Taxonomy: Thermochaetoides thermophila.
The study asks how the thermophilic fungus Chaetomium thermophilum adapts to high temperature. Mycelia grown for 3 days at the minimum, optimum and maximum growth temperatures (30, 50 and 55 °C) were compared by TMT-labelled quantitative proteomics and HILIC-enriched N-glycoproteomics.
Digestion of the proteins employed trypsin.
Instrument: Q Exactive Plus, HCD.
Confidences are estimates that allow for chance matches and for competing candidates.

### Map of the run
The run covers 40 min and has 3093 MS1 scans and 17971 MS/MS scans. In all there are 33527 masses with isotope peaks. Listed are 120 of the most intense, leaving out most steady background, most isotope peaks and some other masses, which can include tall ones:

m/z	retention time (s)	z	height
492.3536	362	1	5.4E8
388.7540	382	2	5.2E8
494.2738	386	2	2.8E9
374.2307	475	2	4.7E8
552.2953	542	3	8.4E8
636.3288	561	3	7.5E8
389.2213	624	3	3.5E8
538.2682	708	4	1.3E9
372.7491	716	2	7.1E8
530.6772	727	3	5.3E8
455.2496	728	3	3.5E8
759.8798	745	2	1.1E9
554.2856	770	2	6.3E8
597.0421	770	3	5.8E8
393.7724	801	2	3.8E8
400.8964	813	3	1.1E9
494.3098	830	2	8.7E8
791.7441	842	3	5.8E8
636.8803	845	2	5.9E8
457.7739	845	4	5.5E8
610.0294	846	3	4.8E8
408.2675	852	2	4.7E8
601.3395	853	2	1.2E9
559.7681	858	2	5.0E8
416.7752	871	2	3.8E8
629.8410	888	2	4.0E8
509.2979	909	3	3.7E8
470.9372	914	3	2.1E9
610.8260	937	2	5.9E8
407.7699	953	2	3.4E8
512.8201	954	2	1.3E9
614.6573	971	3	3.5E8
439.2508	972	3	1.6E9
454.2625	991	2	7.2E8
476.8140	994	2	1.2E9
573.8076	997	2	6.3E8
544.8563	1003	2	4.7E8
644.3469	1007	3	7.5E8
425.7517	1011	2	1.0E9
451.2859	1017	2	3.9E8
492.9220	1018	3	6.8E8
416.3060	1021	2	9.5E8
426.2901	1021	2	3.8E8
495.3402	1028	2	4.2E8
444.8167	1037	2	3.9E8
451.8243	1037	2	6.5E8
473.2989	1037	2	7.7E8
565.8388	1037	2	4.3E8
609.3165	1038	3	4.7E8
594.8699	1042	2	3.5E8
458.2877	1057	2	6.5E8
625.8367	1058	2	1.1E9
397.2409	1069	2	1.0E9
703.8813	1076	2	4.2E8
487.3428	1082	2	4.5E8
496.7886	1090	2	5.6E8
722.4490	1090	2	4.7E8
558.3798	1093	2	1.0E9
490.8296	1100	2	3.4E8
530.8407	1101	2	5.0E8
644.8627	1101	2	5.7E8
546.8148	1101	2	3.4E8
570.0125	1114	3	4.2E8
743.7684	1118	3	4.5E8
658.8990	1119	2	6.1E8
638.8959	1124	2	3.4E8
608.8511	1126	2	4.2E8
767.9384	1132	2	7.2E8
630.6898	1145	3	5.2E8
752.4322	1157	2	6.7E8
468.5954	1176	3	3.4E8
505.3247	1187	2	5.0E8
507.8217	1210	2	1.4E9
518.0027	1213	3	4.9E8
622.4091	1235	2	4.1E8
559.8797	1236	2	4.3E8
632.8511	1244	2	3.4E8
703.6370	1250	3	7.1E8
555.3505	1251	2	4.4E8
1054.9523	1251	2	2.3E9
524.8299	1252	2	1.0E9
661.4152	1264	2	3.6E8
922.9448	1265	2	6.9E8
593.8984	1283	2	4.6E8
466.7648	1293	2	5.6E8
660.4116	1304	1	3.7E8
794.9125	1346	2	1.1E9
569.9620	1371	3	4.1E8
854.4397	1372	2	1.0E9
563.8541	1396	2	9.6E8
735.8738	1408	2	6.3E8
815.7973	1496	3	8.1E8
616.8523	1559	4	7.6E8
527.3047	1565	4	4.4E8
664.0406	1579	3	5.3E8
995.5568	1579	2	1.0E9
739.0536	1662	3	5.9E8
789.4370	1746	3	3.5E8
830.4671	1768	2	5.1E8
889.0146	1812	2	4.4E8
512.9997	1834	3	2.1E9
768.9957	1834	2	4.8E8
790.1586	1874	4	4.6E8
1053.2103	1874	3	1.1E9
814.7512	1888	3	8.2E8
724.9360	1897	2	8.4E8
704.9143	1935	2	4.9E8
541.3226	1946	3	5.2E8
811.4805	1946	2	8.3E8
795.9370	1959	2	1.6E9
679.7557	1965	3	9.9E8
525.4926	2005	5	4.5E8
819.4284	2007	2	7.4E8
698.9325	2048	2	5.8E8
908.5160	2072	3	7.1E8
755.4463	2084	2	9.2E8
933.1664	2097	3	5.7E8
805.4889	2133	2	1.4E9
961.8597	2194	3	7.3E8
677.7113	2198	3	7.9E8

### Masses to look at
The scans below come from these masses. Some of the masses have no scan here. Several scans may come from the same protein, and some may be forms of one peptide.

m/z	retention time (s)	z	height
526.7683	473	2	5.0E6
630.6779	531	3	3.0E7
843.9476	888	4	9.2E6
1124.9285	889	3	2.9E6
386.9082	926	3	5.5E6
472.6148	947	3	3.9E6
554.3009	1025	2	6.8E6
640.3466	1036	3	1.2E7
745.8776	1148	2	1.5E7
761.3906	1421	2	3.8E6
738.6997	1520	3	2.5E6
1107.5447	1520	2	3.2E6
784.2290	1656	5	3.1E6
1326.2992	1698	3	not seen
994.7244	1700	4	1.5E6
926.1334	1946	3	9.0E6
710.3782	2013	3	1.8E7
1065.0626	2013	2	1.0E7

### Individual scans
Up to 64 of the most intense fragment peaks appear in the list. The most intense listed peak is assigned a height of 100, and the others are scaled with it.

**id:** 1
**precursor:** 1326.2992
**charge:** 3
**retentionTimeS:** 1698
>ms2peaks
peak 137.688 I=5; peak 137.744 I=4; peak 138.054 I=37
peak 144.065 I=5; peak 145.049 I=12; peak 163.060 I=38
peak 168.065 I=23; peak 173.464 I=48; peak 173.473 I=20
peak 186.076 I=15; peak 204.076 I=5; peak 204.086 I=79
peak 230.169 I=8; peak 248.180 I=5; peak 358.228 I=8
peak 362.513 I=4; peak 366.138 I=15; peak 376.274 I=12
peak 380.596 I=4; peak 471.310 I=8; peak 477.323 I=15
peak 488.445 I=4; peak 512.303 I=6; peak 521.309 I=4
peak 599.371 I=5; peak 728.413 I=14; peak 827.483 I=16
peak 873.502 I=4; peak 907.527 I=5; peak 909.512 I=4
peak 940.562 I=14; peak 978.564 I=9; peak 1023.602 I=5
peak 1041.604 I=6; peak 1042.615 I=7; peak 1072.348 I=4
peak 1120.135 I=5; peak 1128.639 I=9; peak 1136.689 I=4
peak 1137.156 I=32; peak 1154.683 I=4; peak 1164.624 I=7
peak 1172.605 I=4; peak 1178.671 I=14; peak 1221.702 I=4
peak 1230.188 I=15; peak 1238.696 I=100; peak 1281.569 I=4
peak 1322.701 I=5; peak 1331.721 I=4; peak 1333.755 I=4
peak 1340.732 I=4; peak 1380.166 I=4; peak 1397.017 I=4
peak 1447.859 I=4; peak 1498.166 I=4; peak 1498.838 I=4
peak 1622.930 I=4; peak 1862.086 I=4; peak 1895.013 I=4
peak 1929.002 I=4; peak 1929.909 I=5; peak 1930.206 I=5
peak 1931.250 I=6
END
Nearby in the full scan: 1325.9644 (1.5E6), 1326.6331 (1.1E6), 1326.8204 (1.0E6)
Rank 1: (tmt)-QIQEVLTLSAADAN(HexNAc2Hex8)LTK(tmt) picked at isotope +1
Certainty: 90%
Matched peaks:
| m/z | ion |
|---|---|
| 138.054 | oxonium HexNAc fragment |
| 144.065 | oxonium HexNAc fragment |
| 168.065 | oxonium HexNAc-2H2O |
| 186.076 | oxonium HexNAc-H2O |
| 204.086 | oxonium HexNAc |
| 230.169 | intact tag |
| 358.228 | b1 |
| 366.138 | oxonium HexHexNAc |
| 376.274 | y1 |
| 471.310 | b2 |
| 477.323 | y2 |
| 599.371 | b3 |
| 728.413 | b4 |
| 827.483 | b5 |
| 940.562 | b6 |
| 1023.602 | b7-H2O |
| 1041.604 | b7 |
| 1042.615 | b7 isotope |
| 1136.689 | b8-H2O |
| 1137.156 | Y0(2+) |
| 1154.683 | b8 |
| 1238.696 | Y1(2+) |
| 1333.755 | y11 |
| 1498.838 | b12 |

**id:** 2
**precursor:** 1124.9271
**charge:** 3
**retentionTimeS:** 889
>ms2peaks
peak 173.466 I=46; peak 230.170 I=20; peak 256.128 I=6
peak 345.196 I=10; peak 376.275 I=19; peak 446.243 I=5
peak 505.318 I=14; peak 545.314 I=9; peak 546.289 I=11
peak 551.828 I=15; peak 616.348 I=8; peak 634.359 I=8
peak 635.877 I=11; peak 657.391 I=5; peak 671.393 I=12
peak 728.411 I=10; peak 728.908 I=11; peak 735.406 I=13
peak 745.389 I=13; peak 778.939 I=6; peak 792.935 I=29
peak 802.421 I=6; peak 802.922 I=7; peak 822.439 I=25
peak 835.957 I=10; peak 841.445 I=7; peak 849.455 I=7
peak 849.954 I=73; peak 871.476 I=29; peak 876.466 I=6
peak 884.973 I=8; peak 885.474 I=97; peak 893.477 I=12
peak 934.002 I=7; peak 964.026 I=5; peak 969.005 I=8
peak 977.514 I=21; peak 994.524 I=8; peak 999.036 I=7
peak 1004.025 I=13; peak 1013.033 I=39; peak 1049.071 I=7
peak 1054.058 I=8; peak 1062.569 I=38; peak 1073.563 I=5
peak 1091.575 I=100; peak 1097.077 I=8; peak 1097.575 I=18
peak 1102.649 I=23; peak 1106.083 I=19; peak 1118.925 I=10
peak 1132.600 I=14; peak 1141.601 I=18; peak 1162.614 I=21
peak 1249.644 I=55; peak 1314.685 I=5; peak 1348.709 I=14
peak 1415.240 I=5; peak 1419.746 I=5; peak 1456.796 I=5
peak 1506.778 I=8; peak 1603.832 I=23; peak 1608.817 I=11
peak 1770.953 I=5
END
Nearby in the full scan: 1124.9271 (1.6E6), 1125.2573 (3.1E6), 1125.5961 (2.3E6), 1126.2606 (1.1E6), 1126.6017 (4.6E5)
Rank 1: (tmt)-DTVAEK(tmt)PAANENAPSAVSAPTASTEEK(tmt)
Certainty: 99%
Matched peaks:
| m/z | ion |
|---|---|
| 230.170 | intact tag |
| 256.128 | APS internal |
| 345.196 | b1 |
| 376.275 | y1 |
| 446.243 | b2 |
| 505.318 | y2 |
| 545.314 | b3 |
| 546.289 | y8(2+) |
| 551.828 | b6(2+) |
| 616.348 | b4 |
| 634.359 | y3 |
| 635.877 | b8(2+) |
| 671.393 | b9(2+) |
| 728.411 | b10(2+) |
| 728.908 | b10(2+) isotope |
| 735.406 | y4 |
| 745.389 | b5 |
| 792.935 | b11(2+) |
| 802.421 | y14(2+) |
| 802.922 | y14(2+) isotope |
| 822.439 | y5 |
| 841.445 | b12-NH3(2+) |
| 849.954 | b12(2+) |
| 885.474 | b13(2+) |
| 893.477 | y6 |
| 934.002 | b14(2+) |
| 969.005 | b15-NH3(2+) |
| 977.514 | b15(2+) |
| 994.524 | y7 |
| 1004.025 | b16-H2O(2+) |
| 1013.033 | b16(2+) |
| 1054.058 | b17-NH3(2+) |
| 1062.569 | b17(2+) |
| 1073.563 | y8-H2O |
| 1091.575 | y8 |
| 1097.077 | b18-H2O(2+) |
| 1097.575 | b18-NH3(2+) |
| 1102.649 | b6 |
| 1106.083 | b18(2+) |
| 1118.925 | prec-H2O(3+) |
| 1132.600 | b19-H2O(2+) |
| 1141.601 | b19(2+) |
| 1162.614 | y9 |
| 1249.644 | y10 |
| 1314.685 | y22(2+) |
| 1348.709 | y11 |
| 1419.746 | y12 |
| 1506.778 | y13 |
| 1603.832 | y14 |

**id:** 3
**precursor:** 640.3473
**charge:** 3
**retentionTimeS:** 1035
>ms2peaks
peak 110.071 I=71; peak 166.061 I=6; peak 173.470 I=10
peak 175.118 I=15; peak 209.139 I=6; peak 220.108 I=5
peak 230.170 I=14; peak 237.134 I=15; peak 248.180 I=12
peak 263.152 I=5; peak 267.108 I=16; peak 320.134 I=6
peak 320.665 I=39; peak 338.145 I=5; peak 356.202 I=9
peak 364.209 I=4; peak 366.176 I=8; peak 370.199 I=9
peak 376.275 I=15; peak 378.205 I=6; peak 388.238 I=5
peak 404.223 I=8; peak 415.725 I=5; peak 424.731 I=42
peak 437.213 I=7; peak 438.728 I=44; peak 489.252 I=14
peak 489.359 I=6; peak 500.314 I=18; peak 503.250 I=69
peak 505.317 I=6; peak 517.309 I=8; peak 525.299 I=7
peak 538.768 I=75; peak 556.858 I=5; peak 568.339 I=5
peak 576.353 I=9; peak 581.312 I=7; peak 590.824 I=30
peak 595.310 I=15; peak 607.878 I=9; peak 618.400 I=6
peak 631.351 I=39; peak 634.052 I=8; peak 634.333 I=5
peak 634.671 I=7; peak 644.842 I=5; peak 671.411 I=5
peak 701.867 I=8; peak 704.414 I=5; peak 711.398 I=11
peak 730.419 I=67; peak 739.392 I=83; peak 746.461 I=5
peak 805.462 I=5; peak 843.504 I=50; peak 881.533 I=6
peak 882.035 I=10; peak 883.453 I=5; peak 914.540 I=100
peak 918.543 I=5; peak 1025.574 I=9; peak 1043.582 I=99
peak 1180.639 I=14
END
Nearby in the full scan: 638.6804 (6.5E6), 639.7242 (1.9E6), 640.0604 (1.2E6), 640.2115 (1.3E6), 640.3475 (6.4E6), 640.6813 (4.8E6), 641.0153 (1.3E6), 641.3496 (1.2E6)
Rank 1: (tmt)-GTHDVHEAIVNLTQR
Certainty: 99%
Matched peaks:
| m/z | ion |
|---|---|
| 110.071 | imm H |
| 175.118 | y1 |
| 209.139 | VH-CO internal |
| 230.170 | intact tag |
| 237.134 | VH internal |
| 263.152 | b3(2+) |
| 267.108 | HE internal |
| 320.134 | HEA-H2O internal |
| 320.665 | b4(2+) |
| 338.145 | HEA internal |
| 366.176 | VHE internal |
| 370.199 | b5(2+) |
| 388.238 | b2 |
| 404.223 | y3 |
| 437.213 | VHEA internal |
| 438.728 | b6(2+) |
| 503.250 | b7(2+) |
| 517.309 | y4 |
| 525.299 | b3 |
| 538.768 | b8(2+) |
| 590.824 | y10(2+) |
| 595.310 | b9(2+) |
| 631.351 | y5 |
| 634.671 | prec-NH3(3+) |
| 644.842 | b10(2+) |
| 701.867 | b11(2+) |
| 711.398 | a5 |
| 730.419 | y6 |
| 739.392 | b5 |
| 843.504 | y7 |
| 914.540 | y8 |
| 1025.574 | y9-H2O |
| 1043.582 | y9 |
| 1180.639 | y10 |

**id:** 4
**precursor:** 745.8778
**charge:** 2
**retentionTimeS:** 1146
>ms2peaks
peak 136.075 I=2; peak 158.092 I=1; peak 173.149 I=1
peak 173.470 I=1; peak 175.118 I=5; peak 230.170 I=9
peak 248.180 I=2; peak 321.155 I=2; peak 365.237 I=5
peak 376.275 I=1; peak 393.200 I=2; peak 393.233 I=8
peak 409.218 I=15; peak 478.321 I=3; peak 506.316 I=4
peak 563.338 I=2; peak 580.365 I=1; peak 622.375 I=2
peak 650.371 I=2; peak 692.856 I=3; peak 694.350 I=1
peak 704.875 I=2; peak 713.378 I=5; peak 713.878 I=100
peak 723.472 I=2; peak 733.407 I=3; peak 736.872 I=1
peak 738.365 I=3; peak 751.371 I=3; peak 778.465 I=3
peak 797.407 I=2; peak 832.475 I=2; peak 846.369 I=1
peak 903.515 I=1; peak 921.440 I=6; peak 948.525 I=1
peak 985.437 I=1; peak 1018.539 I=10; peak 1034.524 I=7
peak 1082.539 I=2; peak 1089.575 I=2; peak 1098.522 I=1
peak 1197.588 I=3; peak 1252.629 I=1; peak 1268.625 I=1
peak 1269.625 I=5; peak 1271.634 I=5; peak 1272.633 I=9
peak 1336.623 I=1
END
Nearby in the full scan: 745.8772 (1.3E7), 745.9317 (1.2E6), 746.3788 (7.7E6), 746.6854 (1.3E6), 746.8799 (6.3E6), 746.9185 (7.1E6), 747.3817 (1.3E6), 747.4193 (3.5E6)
Rank 1: (tmt)-YIGSM(ox)VADAYR
Certainty: 99%
Matched peaks:
| m/z | ion |
|---|---|
| 136.075 | imm Y |
| 158.092 | y1-NH3 |
| 175.118 | y1 |
| 230.170 | intact tag |
| 321.155 | y2-NH3 |
| 365.237 | a1 |
| 393.233 | b1 |
| 409.218 | y3 |
| 478.321 | a2 |
| 506.316 | b2 |
| 563.338 | b3 |
| 622.375 | a4 |
| 650.371 | b4 |
| 694.350 | y6 |
| 713.878 | prec-CH4SO(2+) |
| 733.407 | b5-CH4SO |
| 736.872 | prec-H2O(2+) |
| 797.407 | b5 |
| 832.475 | b6-CH4SO |
| 903.515 | b7-CH4SO |
| 921.440 | y9-CH4SO |
| 985.437 | y9 |
| 1018.539 | b8-CH4SO |
| 1034.524 | y10-CH4SO |
| 1082.539 | b8 |
| 1089.575 | b9-CH4SO |
| 1098.522 | y10 |

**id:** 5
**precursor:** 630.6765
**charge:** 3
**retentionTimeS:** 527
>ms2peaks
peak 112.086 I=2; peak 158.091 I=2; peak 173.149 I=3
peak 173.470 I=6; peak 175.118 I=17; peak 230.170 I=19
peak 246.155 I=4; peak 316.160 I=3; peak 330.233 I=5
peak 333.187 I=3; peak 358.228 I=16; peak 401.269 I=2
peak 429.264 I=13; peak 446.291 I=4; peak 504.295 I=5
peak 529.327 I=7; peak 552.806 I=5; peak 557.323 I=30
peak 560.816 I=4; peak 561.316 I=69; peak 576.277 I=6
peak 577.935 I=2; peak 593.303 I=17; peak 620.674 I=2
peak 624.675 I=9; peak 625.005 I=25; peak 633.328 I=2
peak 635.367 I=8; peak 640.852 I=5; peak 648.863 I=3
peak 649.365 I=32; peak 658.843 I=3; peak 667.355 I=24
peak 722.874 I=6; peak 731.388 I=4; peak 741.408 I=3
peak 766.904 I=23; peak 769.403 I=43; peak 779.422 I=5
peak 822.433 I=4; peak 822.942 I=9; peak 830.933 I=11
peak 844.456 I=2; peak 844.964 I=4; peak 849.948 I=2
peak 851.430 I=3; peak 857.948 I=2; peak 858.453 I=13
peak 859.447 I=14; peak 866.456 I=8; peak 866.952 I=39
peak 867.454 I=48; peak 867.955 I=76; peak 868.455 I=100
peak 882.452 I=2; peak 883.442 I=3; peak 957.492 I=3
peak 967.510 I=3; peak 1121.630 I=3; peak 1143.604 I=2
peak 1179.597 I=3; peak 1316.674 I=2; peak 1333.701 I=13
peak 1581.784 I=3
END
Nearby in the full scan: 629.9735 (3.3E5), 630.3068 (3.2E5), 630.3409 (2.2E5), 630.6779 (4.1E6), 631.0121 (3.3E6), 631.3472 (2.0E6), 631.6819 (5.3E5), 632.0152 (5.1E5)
Rank 1: (tmt)-QAQPDNGK(tmt)PYSAR
Certainty: 99%
Matched peaks:
| m/z | ion |
|---|---|
| 112.086 | imm R-NH3 |
| 158.091 | y1-NH3 |
| 175.118 | y1 |
| 230.170 | intact tag |
| 246.155 | y2 |
| 316.160 | y3-NH3 |
| 330.233 | a1 |
| 333.187 | y3 |
| 358.228 | b1 |
| 401.269 | a2 |
| 429.264 | b2 |
| 504.295 | y7(2+) |
| 529.327 | a3 |
| 552.806 | y8-NH3(2+) |
| 557.323 | b3 |
| 561.316 | y8(2+) |
| 576.277 | y5-NH3 |
| 593.303 | y5 |
| 624.675 | prec-H2O(3+) |
| 625.005 | prec-NH3(3+) |
| 640.852 | b8-NH3(2+) |
| 649.365 | b8(2+) |
| 658.843 | y10-NH3(2+) |
| 667.355 | y10(2+) |
| 722.874 | y11-NH3(2+) |
| 731.388 | y11(2+) |
| 741.408 | a5 |
| 766.904 | y12(2+) |
| 769.403 | b5 |
| 779.422 | b10(2+) |
| 822.942 | b11(2+) |
| 849.948 | b12-NH3(2+) |
| 858.453 | b12(2+) |
| 883.442 | b6 |
| 1121.630 | y8 |
| 1316.674 | y10-NH3 |
| 1333.701 | y10 |

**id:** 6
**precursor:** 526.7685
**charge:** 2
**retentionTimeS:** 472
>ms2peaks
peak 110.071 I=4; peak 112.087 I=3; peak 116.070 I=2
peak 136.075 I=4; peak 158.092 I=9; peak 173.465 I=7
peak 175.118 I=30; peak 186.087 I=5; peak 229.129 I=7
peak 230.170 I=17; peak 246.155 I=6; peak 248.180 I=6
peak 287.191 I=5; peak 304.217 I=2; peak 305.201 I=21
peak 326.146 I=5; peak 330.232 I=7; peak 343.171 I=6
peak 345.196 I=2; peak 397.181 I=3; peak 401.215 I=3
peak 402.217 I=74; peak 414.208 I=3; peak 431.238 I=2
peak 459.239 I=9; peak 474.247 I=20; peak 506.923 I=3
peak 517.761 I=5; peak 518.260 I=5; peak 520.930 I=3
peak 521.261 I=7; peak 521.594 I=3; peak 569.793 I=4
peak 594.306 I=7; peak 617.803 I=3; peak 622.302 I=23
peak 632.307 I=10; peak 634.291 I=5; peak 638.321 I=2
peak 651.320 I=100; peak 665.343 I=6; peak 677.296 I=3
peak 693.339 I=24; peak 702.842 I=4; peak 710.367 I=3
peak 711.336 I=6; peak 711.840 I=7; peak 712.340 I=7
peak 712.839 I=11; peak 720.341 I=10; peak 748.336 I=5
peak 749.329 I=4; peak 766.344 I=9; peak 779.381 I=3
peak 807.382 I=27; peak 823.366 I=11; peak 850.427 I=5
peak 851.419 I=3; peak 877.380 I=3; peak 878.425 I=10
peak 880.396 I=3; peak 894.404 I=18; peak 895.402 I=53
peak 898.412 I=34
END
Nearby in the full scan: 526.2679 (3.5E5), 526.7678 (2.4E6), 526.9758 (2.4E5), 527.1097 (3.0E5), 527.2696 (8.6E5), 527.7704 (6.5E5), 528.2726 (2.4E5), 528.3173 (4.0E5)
Rank 1: (tmt)-GN(deam)GYANAR
Certainty: 99%
Matched peaks:
| m/z | ion |
|---|---|
| 112.087 | imm R-NH3 |
| 136.075 | imm Y |
| 158.092 | y1-NH3 |
| 175.118 | y1 |
| 186.087 | AN internal |
| 229.129 | y2-NH3 |
| 230.170 | intact tag |
| 246.155 | y2 |
| 287.191 | b1 |
| 343.171 | y3-NH3 |
| 402.217 | b2 |
| 414.208 | y4-NH3 |
| 431.238 | y4 |
| 459.239 | b3 |
| 517.761 | prec-H2O(2+) |
| 518.260 | prec-NH3(2+) |
| 594.306 | a4 |
| 622.302 | b4 |
| 634.291 | y6-NH3 |
| 651.320 | y6 |
| 665.343 | a5 |
| 693.339 | b5 |
| 766.344 | y7 |
| 807.382 | b6 |
| 850.427 | a7 |
| 878.425 | b7 |

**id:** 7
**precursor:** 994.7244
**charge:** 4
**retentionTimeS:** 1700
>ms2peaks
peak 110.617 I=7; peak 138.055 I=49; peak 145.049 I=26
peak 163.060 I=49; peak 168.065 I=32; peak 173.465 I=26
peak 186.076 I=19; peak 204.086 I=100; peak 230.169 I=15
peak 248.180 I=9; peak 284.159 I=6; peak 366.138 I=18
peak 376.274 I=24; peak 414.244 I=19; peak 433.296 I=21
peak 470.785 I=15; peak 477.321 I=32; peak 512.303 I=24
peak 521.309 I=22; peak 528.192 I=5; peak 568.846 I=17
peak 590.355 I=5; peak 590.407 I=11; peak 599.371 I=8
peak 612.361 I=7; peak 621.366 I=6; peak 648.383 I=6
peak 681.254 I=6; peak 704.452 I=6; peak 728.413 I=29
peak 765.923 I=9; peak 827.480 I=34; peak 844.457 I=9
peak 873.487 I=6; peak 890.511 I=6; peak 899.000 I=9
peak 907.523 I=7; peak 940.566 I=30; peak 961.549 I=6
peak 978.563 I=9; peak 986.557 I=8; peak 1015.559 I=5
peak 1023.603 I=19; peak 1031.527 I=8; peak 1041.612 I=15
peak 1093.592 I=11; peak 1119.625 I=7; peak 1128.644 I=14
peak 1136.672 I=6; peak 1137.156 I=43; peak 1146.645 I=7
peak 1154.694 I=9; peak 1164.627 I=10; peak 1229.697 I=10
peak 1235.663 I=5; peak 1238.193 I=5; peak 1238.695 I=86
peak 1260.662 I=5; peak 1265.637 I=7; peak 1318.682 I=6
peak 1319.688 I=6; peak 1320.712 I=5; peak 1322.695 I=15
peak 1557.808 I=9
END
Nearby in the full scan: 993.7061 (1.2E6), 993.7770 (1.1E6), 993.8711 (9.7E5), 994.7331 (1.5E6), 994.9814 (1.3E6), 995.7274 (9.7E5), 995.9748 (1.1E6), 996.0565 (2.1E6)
Rank 1: (tmt)-QIQEVLTLSAADAN(HexNAc2Hex8)LTK(tmt)
Certainty: 90%
Matched peaks:
| m/z | ion |
|---|---|
| 138.055 | oxonium HexNAc fragment |
| 168.065 | oxonium HexNAc-2H2O |
| 186.076 | oxonium HexNAc-H2O |
| 204.086 | oxonium HexNAc |
| 230.169 | intact tag |
| 366.138 | oxonium HexHexNAc |
| 376.274 | y1 |
| 477.321 | y2 |
| 528.192 | oxonium Hex2HexNAc |
| 590.407 | y3 |
| 599.371 | b3 |
| 704.452 | y4 |
| 728.413 | b4 |
| 827.480 | b5 |
| 873.487 | y6-NH3 |
| 890.511 | y6 |
| 940.566 | b6 |
| 961.549 | y7 |
| 1015.559 | y8-NH3 |
| 1023.603 | b7-H2O |
| 1041.612 | b7 |
| 1119.625 | y9 |
| 1137.156 | Y0(2+) |
| 1154.694 | b8 |
| 1238.695 | Y1(2+) |

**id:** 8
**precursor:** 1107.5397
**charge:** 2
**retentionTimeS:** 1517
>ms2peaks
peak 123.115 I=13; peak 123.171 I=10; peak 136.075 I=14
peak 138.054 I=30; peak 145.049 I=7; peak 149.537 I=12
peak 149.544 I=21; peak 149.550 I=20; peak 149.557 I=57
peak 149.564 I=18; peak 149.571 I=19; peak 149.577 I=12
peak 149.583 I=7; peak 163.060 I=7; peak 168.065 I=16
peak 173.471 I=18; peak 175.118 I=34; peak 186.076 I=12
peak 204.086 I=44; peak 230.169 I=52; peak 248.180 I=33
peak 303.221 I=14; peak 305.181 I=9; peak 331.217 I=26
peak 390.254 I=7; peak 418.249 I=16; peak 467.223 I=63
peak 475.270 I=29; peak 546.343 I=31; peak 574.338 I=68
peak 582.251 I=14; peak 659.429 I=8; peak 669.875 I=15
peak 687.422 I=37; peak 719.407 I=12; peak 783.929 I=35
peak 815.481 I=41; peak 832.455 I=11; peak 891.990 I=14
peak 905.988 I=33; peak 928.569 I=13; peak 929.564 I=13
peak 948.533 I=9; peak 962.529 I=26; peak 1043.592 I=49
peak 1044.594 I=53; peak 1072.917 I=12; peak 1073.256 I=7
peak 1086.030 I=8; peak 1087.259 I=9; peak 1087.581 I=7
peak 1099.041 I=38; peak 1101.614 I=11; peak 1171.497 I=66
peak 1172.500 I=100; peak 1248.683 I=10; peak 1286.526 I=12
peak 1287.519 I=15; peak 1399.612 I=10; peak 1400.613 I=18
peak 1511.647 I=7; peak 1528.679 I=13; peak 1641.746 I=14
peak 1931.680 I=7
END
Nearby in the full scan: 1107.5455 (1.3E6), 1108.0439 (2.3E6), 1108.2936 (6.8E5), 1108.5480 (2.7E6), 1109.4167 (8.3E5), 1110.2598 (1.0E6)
Rank 1: (tmt)-TSGVIQLDGFQQEDYER
Certainty: 99%
Matched peaks:
| m/z | ion |
|---|---|
| 136.075 | imm Y |
| 175.118 | y1 |
| 230.169 | intact tag |
| 303.221 | a1 |
| 331.217 | b1 |
| 390.254 | a2 |
| 418.249 | b2 |
| 467.223 | y3 |
| 475.270 | b3 |
| 546.343 | a4 |
| 574.338 | b4 |
| 582.251 | y4 |
| 659.429 | a5 |
| 687.422 | b5 |
| 815.481 | b6 |
| 928.569 | b7 |
| 1043.592 | b8 |
| 1044.594 | b8 isotope |
| 1099.041 | prec-NH3(2+) |
| 1171.497 | y9 |
| 1286.526 | y10 |
| 1287.519 | y10 isotope |
| 1399.612 | y11 |

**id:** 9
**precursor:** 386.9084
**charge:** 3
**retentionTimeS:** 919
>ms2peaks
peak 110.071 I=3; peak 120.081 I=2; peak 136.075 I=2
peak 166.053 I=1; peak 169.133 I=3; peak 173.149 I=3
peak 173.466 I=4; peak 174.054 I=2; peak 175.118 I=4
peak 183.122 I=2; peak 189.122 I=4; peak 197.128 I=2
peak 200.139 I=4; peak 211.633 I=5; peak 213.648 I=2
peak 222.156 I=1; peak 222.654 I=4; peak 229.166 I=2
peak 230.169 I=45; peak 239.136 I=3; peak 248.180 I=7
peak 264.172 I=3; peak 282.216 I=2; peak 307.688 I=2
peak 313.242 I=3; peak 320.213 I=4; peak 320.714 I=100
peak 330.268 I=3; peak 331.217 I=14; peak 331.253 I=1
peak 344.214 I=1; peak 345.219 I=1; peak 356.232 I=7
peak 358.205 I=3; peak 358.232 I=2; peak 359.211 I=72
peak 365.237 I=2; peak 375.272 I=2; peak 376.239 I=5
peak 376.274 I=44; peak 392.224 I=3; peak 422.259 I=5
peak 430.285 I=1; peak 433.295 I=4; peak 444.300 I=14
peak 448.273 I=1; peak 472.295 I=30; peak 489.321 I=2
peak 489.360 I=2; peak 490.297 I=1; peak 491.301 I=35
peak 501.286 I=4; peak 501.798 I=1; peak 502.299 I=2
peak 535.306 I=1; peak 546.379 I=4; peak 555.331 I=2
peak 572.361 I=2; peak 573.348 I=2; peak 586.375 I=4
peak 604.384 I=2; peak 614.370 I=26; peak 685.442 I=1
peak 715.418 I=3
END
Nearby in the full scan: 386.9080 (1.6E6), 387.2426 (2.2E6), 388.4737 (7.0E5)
Rank 1: unidentified

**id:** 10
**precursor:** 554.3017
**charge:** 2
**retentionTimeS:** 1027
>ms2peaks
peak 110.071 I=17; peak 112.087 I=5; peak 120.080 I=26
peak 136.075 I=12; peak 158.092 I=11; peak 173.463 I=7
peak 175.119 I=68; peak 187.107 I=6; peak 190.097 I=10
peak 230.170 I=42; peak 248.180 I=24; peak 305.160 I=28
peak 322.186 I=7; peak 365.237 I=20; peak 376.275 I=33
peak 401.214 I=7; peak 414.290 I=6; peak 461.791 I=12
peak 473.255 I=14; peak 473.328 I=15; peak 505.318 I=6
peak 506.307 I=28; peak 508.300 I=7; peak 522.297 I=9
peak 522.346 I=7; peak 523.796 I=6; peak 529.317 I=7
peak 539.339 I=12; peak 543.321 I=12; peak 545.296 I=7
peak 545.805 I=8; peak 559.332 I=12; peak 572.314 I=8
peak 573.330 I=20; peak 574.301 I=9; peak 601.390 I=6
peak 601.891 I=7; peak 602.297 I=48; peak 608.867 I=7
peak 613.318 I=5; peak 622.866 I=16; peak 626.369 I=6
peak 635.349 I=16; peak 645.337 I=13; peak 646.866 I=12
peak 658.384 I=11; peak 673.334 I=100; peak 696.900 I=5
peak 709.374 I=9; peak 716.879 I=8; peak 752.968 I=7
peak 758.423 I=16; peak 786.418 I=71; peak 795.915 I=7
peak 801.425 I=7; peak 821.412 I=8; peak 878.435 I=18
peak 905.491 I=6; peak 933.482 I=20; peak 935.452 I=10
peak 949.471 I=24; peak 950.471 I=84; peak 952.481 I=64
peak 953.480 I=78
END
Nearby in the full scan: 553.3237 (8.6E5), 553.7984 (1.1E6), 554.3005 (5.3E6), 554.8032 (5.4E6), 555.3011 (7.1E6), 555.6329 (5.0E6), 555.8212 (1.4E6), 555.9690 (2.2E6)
Rank 1: (tmt)-GGEEAIFR
Certainty: 99%
Matched peaks:
| m/z | ion |
|---|---|
| 112.087 | imm R-NH3 |
| 120.080 | imm F |
| 158.092 | y1-NH3 |
| 175.119 | y1 |
| 230.170 | intact tag |
| 305.160 | y2-NH3 |
| 322.186 | y2 |
| 473.255 | b3 |
| 506.307 | y4 |
| 545.296 | prec-H2O(2+) |
| 574.301 | a4 |
| 602.297 | b4 |
| 635.349 | y5 |
| 645.337 | a5 |
| 673.334 | b5 |
| 758.423 | a6 |
| 786.418 | b6 |
| 821.412 | y7 |
| 905.491 | a7 |
| 933.482 | b7 |

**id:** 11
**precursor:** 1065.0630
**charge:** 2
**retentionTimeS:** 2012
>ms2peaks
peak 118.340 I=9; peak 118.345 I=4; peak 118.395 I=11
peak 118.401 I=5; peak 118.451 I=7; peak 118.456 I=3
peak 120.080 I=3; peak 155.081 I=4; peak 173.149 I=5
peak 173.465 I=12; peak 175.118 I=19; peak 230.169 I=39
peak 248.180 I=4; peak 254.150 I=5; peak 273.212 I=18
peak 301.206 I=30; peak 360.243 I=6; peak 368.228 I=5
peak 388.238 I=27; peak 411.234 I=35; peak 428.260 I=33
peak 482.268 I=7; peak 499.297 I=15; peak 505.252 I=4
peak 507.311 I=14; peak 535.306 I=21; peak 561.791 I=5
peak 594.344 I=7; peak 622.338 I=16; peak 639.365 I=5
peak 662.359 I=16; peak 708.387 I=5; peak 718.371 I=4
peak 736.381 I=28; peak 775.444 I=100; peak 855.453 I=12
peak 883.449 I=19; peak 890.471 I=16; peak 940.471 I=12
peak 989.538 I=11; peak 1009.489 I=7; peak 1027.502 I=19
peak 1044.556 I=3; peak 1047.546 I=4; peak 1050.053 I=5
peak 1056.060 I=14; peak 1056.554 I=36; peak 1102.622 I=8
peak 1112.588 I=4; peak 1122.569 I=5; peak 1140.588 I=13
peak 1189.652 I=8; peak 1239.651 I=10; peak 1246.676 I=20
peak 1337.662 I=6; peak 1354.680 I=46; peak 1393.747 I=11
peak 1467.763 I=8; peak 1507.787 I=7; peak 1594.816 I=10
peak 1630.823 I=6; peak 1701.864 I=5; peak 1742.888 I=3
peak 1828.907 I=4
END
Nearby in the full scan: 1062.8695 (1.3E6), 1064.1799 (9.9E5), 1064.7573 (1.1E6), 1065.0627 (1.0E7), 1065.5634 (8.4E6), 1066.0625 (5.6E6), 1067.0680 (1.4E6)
Rank 1: (tmt)-ASFSNFGSLVDIYAPGVR
Certainty: 99%
Matched peaks:
| m/z | ion |
|---|---|
| 120.080 | imm F |
| 155.081 | PG internal |
| 175.118 | y1 |
| 230.169 | intact tag |
| 254.150 | PGV internal |
| 273.212 | a1 |
| 301.206 | b1 |
| 360.243 | a2 |
| 388.238 | b2 |
| 411.234 | y4-NH3 |
| 428.260 | y4 |
| 482.268 | y5-NH3 |
| 499.297 | y5 |
| 507.311 | a3 |
| 535.306 | b3 |
| 594.344 | a4 |
| 622.338 | b4 |
| 662.359 | y6 |
| 708.387 | a5 |
| 718.371 | b5-H2O |
| 736.381 | b5 |
| 775.444 | y7 |
| 855.453 | a6 |
| 883.449 | b6 |
| 890.471 | y8 |
| 940.471 | b7 |
| 989.538 | y9 |
| 1009.489 | b8-H2O |
| 1027.502 | b8 |
| 1056.060 | prec-H2O(2+) |
| 1056.554 | prec-NH3(2+) |
| 1102.622 | y10 |
| 1112.588 | a9 |
| 1122.569 | b9-H2O |
| 1140.588 | b9 |
| 1189.652 | y11 |
| 1239.651 | b10 |
| 1246.676 | y12 |
| 1337.662 | b11-NH3 |
| 1354.680 | b11 |
| 1393.747 | y13 |
| 1467.763 | b12 |
| 1507.787 | y14 |
| 1594.816 | y15 |
| 1630.823 | b13 |
| 1701.864 | b14 |
| 1828.907 | y17 |

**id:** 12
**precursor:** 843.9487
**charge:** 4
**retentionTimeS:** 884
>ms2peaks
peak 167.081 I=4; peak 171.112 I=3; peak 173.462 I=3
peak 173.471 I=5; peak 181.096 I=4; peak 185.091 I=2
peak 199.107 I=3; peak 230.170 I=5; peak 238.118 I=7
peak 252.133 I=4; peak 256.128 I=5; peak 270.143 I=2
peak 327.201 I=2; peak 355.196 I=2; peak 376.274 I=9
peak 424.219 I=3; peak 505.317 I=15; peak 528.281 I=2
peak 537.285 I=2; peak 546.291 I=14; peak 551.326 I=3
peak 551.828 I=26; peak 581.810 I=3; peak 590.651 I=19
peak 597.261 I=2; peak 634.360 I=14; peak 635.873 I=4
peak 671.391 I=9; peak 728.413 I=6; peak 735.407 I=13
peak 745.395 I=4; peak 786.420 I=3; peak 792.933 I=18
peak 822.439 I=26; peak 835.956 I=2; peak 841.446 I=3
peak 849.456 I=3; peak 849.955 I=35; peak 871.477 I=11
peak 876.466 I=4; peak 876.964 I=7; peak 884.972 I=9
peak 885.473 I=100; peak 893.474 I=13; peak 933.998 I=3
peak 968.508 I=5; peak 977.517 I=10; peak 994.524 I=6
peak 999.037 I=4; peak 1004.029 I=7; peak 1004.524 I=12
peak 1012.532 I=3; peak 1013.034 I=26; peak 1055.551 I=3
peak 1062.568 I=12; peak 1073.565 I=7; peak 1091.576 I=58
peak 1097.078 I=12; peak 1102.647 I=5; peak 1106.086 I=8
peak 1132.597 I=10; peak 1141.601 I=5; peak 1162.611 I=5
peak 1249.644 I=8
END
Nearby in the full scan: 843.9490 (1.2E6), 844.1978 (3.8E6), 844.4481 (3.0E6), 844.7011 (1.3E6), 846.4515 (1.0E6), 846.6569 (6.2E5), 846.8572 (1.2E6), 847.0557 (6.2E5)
The same neutral mass as scan 2, at another charge and at about the same time. Shared peaks include that scan's y4, y5, y6, y7, y8, y8(2+), y9 and y10.
Rank 1: (tmt)-DTVAEK(tmt)PAANENAPSAVSAPTASTEEK(tmt)
Certainty: 99%
Matched peaks:
| m/z | ion |
|---|---|
| 167.081 | PS-H2O internal |
| 171.112 | VA internal |
| 181.096 | PT-H2O internal |
| 185.091 | PS internal |
| 199.107 | PT internal |
| 230.170 | intact tag |
| 238.118 | APS-H2O internal |
| 252.133 | APT-H2O internal |
| 256.128 | APS internal |
| 270.143 | APT internal |
| 355.196 | PSAV internal |
| 376.274 | y1 |
| 505.317 | y2 |
| 537.285 | y8-H2O(2+) |
| 546.291 | y8(2+) |
| 551.828 | b6(2+) |
| 581.810 | y9(2+) |
| 597.261 | PAANEN internal |
| 634.360 | y3 |
| 635.873 | b8(2+) |
| 671.391 | b9(2+) |
| 728.413 | b10(2+) |
| 735.407 | y4 |
| 745.395 | b5 |
| 792.933 | b11(2+) |
| 822.439 | y5 |
| 841.446 | b12-NH3(2+) |
| 849.955 | b12(2+) |
| 876.964 | b13-NH3(2+) |
| 885.473 | b13(2+) |
| 893.474 | y6 |
| 933.998 | b14(2+) |
| 968.508 | b15-H2O(2+) |
| 977.517 | b15(2+) |
| 994.524 | y7 |
| 1004.029 | b16-H2O(2+) |
| 1004.524 | b16-NH3(2+) |
| 1013.034 | b16(2+) |
| 1062.568 | b17(2+) |
| 1073.565 | y8-H2O |
| 1091.576 | y8 |
| 1097.078 | b18-H2O(2+) |
| 1102.647 | b6 |
| 1106.086 | b18(2+) |
| 1132.597 | b19-H2O(2+) |
| 1141.601 | b19(2+) |
| 1162.611 | y9 |
| 1249.644 | y10 |

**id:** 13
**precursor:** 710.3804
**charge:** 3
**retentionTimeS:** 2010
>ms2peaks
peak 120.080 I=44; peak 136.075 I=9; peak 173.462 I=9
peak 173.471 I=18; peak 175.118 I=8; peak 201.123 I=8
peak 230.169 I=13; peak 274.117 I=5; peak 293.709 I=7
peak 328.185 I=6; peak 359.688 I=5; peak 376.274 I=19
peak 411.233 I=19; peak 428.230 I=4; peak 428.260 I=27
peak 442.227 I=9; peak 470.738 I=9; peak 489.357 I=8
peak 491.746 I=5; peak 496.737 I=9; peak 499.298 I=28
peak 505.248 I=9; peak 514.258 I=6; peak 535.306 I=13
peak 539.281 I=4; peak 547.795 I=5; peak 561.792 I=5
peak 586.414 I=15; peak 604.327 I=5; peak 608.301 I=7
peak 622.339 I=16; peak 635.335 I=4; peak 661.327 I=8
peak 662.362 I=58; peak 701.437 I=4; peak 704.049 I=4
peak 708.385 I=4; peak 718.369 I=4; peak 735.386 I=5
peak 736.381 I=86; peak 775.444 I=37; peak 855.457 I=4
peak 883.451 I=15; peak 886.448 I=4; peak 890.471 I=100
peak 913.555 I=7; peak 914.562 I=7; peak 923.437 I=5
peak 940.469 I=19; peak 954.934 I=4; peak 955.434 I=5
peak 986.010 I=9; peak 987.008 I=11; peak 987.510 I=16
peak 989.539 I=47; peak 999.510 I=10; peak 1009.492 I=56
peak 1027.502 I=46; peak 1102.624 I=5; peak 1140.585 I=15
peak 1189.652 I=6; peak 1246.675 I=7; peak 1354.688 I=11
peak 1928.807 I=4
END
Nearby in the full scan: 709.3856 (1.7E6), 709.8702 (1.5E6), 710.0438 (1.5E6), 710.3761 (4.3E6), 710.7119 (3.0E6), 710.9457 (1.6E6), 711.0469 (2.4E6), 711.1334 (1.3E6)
The same neutral mass as scan 11, at another charge and at about the same time. The peaks in common include that scan's y5, y6, y7, y8, y9, y10, y11 and y12.
Rank 1: (tmt)-ASFSNFGSLVDIYAPGVR
Certainty: 99%
Matched peaks:
| m/z | ion |
|---|---|
| 120.080 | imm F |
| 136.075 | imm Y |
| 175.118 | y1 |
| 201.123 | SL internal |
| 230.169 | intact tag |
| 328.185 | LVD internal |
| 411.233 | y4-NH3 |
| 428.260 | y4 |
| 499.298 | y5 |
| 535.306 | b3 |
| 604.327 | b4-H2O |
| 622.339 | b4 |
| 662.362 | y6 |
| 708.385 | a5 |
| 718.369 | b5-H2O |
| 736.381 | b5 |
| 775.444 | y7 |
| 855.457 | a6 |
| 883.451 | b6 |
| 890.471 | y8 |
| 923.437 | b7-NH3 |
| 940.469 | b7 |
| 989.539 | y9 |
| 999.510 | a8 |
| 1009.492 | b8-H2O |
| 1027.502 | b8 |
| 1102.624 | y10 |
| 1140.585 | b9 |
| 1189.652 | y11 |
| 1246.675 | y12 |
| 1354.688 | b11 |

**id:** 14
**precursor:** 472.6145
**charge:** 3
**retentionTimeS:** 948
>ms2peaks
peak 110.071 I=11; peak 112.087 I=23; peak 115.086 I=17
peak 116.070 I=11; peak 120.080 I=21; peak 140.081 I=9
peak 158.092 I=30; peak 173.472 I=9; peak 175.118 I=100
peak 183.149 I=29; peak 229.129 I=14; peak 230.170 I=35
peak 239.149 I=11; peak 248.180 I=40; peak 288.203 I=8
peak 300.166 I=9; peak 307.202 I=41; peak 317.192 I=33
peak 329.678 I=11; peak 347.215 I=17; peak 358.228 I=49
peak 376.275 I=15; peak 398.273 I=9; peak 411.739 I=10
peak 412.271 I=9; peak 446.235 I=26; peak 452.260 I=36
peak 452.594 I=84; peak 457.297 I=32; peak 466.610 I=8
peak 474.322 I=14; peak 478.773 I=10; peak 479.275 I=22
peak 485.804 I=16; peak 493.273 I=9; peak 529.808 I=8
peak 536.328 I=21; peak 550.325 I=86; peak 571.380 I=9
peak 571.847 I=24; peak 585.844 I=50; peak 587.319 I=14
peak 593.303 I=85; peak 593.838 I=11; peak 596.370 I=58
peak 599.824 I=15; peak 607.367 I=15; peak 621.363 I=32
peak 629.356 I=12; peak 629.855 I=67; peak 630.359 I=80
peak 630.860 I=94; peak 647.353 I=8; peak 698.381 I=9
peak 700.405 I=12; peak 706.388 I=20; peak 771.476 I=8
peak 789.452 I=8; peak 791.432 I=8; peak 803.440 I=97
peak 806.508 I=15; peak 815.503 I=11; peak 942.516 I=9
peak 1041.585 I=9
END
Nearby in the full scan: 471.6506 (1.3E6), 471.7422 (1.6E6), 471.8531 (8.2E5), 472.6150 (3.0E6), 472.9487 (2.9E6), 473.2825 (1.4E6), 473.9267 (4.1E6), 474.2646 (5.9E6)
Rank 1: (tmt)-QVRPIFEAAR
Certainty: 99%
Matched peaks:
| m/z | ion |
|---|---|
| 112.087 | imm R-NH3 |
| 120.080 | imm F |
| 158.092 | y1-NH3 |
| 175.118 | y1 |
| 229.129 | y2-NH3 |
| 230.170 | intact tag |
| 300.166 | y3-NH3 |
| 307.202 | b3(2+) |
| 317.192 | y3 |
| 347.215 | b4-NH3(2+) |
| 358.228 | b1 |
| 412.271 | b5(2+) |
| 446.235 | y4 |
| 457.297 | b2 |
| 466.610 | prec-H2O(3+) |
| 485.804 | b6(2+) |
| 529.808 | y9(2+) |
| 550.325 | b7(2+) |
| 585.844 | b8(2+) |
| 593.303 | y5 |
| 596.370 | b3-NH3 |
| 621.363 | b9(2+) |
| 706.388 | y6 |
| 803.440 | y7 |
| 806.508 | b5-NH3 |
| 942.516 | y8-NH3 |
| 1041.585 | y9-NH3 |

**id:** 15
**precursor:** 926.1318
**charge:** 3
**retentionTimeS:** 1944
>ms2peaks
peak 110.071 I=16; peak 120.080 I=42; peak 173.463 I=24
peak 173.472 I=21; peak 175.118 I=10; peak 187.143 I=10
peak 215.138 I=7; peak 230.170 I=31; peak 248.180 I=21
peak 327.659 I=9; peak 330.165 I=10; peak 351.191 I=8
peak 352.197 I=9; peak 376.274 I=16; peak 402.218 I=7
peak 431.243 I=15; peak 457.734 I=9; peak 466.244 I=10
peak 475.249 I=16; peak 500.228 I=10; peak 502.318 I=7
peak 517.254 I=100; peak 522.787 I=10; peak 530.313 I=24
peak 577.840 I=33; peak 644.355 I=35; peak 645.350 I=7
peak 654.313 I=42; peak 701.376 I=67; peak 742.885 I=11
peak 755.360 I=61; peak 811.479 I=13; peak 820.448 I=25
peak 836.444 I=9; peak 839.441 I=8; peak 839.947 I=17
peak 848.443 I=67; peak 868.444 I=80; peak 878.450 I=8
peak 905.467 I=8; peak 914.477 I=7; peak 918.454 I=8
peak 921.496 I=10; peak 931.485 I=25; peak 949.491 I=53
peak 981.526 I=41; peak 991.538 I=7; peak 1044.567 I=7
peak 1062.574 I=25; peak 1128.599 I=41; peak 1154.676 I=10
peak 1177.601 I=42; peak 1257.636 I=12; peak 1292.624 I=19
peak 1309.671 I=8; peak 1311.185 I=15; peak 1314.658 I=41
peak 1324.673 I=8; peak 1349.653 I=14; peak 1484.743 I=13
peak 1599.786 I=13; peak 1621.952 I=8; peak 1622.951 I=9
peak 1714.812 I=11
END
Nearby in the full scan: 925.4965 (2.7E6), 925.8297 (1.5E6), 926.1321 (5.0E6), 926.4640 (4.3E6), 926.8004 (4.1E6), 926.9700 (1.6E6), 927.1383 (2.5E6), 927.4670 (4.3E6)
Rank 1: (tmt)-GGSVNGFTLDN(deam)GLGEFILTHPNMR
Certainty: 99%
Matched peaks:
| m/z | ion |
|---|---|
| 110.071 | imm H |
| 120.080 | imm F |
| 175.118 | y1 |
| 187.143 | TL-CO internal |
| 215.138 | TL internal |
| 230.170 | intact tag |
| 327.659 | y5(2+) |
| 330.165 | TLD internal |
| 352.197 | LTH internal |
| 431.243 | b3 |
| 500.228 | y4-NH3 |
| 502.318 | a4 |
| 517.254 | y4 |
| 530.313 | b4 |
| 644.355 | b5 |
| 654.313 | y5 |
| 701.376 | b6 |
| 742.885 | y13(2+) |
| 755.360 | y6 |
| 820.448 | a7 |
| 848.443 | b7 |
| 868.444 | y7 |
| 921.496 | a8 |
| 931.485 | b8-H2O |
| 949.491 | b8 |
| 981.526 | y8 |
| 1044.567 | b9-H2O |
| 1062.574 | b9 |
| 1128.599 | y9 |
| 1177.601 | b10 |
| 1257.636 | y10 |
| 1292.624 | b11 |
| 1314.658 | y11 |
| 1349.653 | b12 |
| 1599.786 | y14 |
| 1714.812 | y15 |

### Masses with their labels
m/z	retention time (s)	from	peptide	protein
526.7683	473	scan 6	(tmt)-GN(deam)GYANAR	SAP domain-containing protein (G0SH02)
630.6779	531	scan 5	(tmt)-QAQPDNGK(tmt)PYSAR	Fructose-1,6-bisphosphatase (G0SAJ0)
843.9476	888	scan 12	(tmt)-DTVAEK(tmt)PAANENAPSAVSAPTASTEEK(tmt)	SAP domain-containing protein (G0SH02)
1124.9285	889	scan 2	(tmt)-DTVAEK(tmt)PAANENAPSAVSAPTASTEEK(tmt)	SAP domain-containing protein (G0SH02)
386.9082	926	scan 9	unknown	-
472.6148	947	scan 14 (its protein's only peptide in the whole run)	(tmt)-QVRPIFEAAR	DAGKc domain-containing protein (G0S4M1) (rests on one peptide)
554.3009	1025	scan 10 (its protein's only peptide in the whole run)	(tmt)-GGEEAIFR	FHA domain-containing protein (G0S6M8) (rests on one peptide)
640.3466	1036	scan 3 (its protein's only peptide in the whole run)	(tmt)-GTHDVHEAIVNLTQR	Amine oxidase (G0S2D0) (rests on one peptide)
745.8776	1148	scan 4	(tmt)-YIGSM(ox)VADAYR	Fructose-1,6-bisphosphatase (G0SAJ0)
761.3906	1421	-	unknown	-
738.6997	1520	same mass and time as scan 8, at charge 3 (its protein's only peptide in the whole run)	(tmt)-TSGVIQLDGFQQEDYER	FACT complex subunit POB3 (G0SHK5) (rests on one peptide)
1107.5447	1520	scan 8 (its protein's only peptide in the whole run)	(tmt)-TSGVIQLDGFQQEDYER	FACT complex subunit POB3 (G0SHK5) (rests on one peptide)
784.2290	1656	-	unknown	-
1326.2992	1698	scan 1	(tmt)-QIQEVLTLSAADAN(HexNAc2Hex8)LTK(tmt) picked at isotope +1	Gylcosyl hydrolase 115 C-terminal domain-containing protein (G0S2R7)
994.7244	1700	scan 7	(tmt)-QIQEVLTLSAADAN(HexNAc2Hex8)LTK(tmt)	Gylcosyl hydrolase 115 C-terminal domain-containing protein (G0S2R7)
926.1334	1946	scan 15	(tmt)-GGSVNGFTLDN(deam)GLGEFILTHPNMR	Fructose-1,6-bisphosphatase (G0SAJ0)
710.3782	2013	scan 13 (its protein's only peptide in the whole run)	(tmt)-ASFSNFGSLVDIYAPGVR	Peptidase S8/S53 domain-containing protein (G0SAU7) (rests on one peptide)
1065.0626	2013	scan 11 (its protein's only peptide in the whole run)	(tmt)-ASFSNFGSLVDIYAPGVR	Peptidase S8/S53 domain-containing protein (G0SAU7) (rests on one peptide)

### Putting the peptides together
- Scans 2, 6 and 12: 2 peptides of SAP domain-containing protein (CTHT_0068190, G0SH02, Chaetomium thermophilum). These scans cover residues 84-110 and 255-262 of its 300 residues.
- Scans 4, 5 and 15: 3 peptides of Fructose-1,6-bisphosphatase (CTHT_0042460, G0SAJ0, Chaetomium thermophilum). These scans cover residues 189-212 and 243-266 of its 354 residues.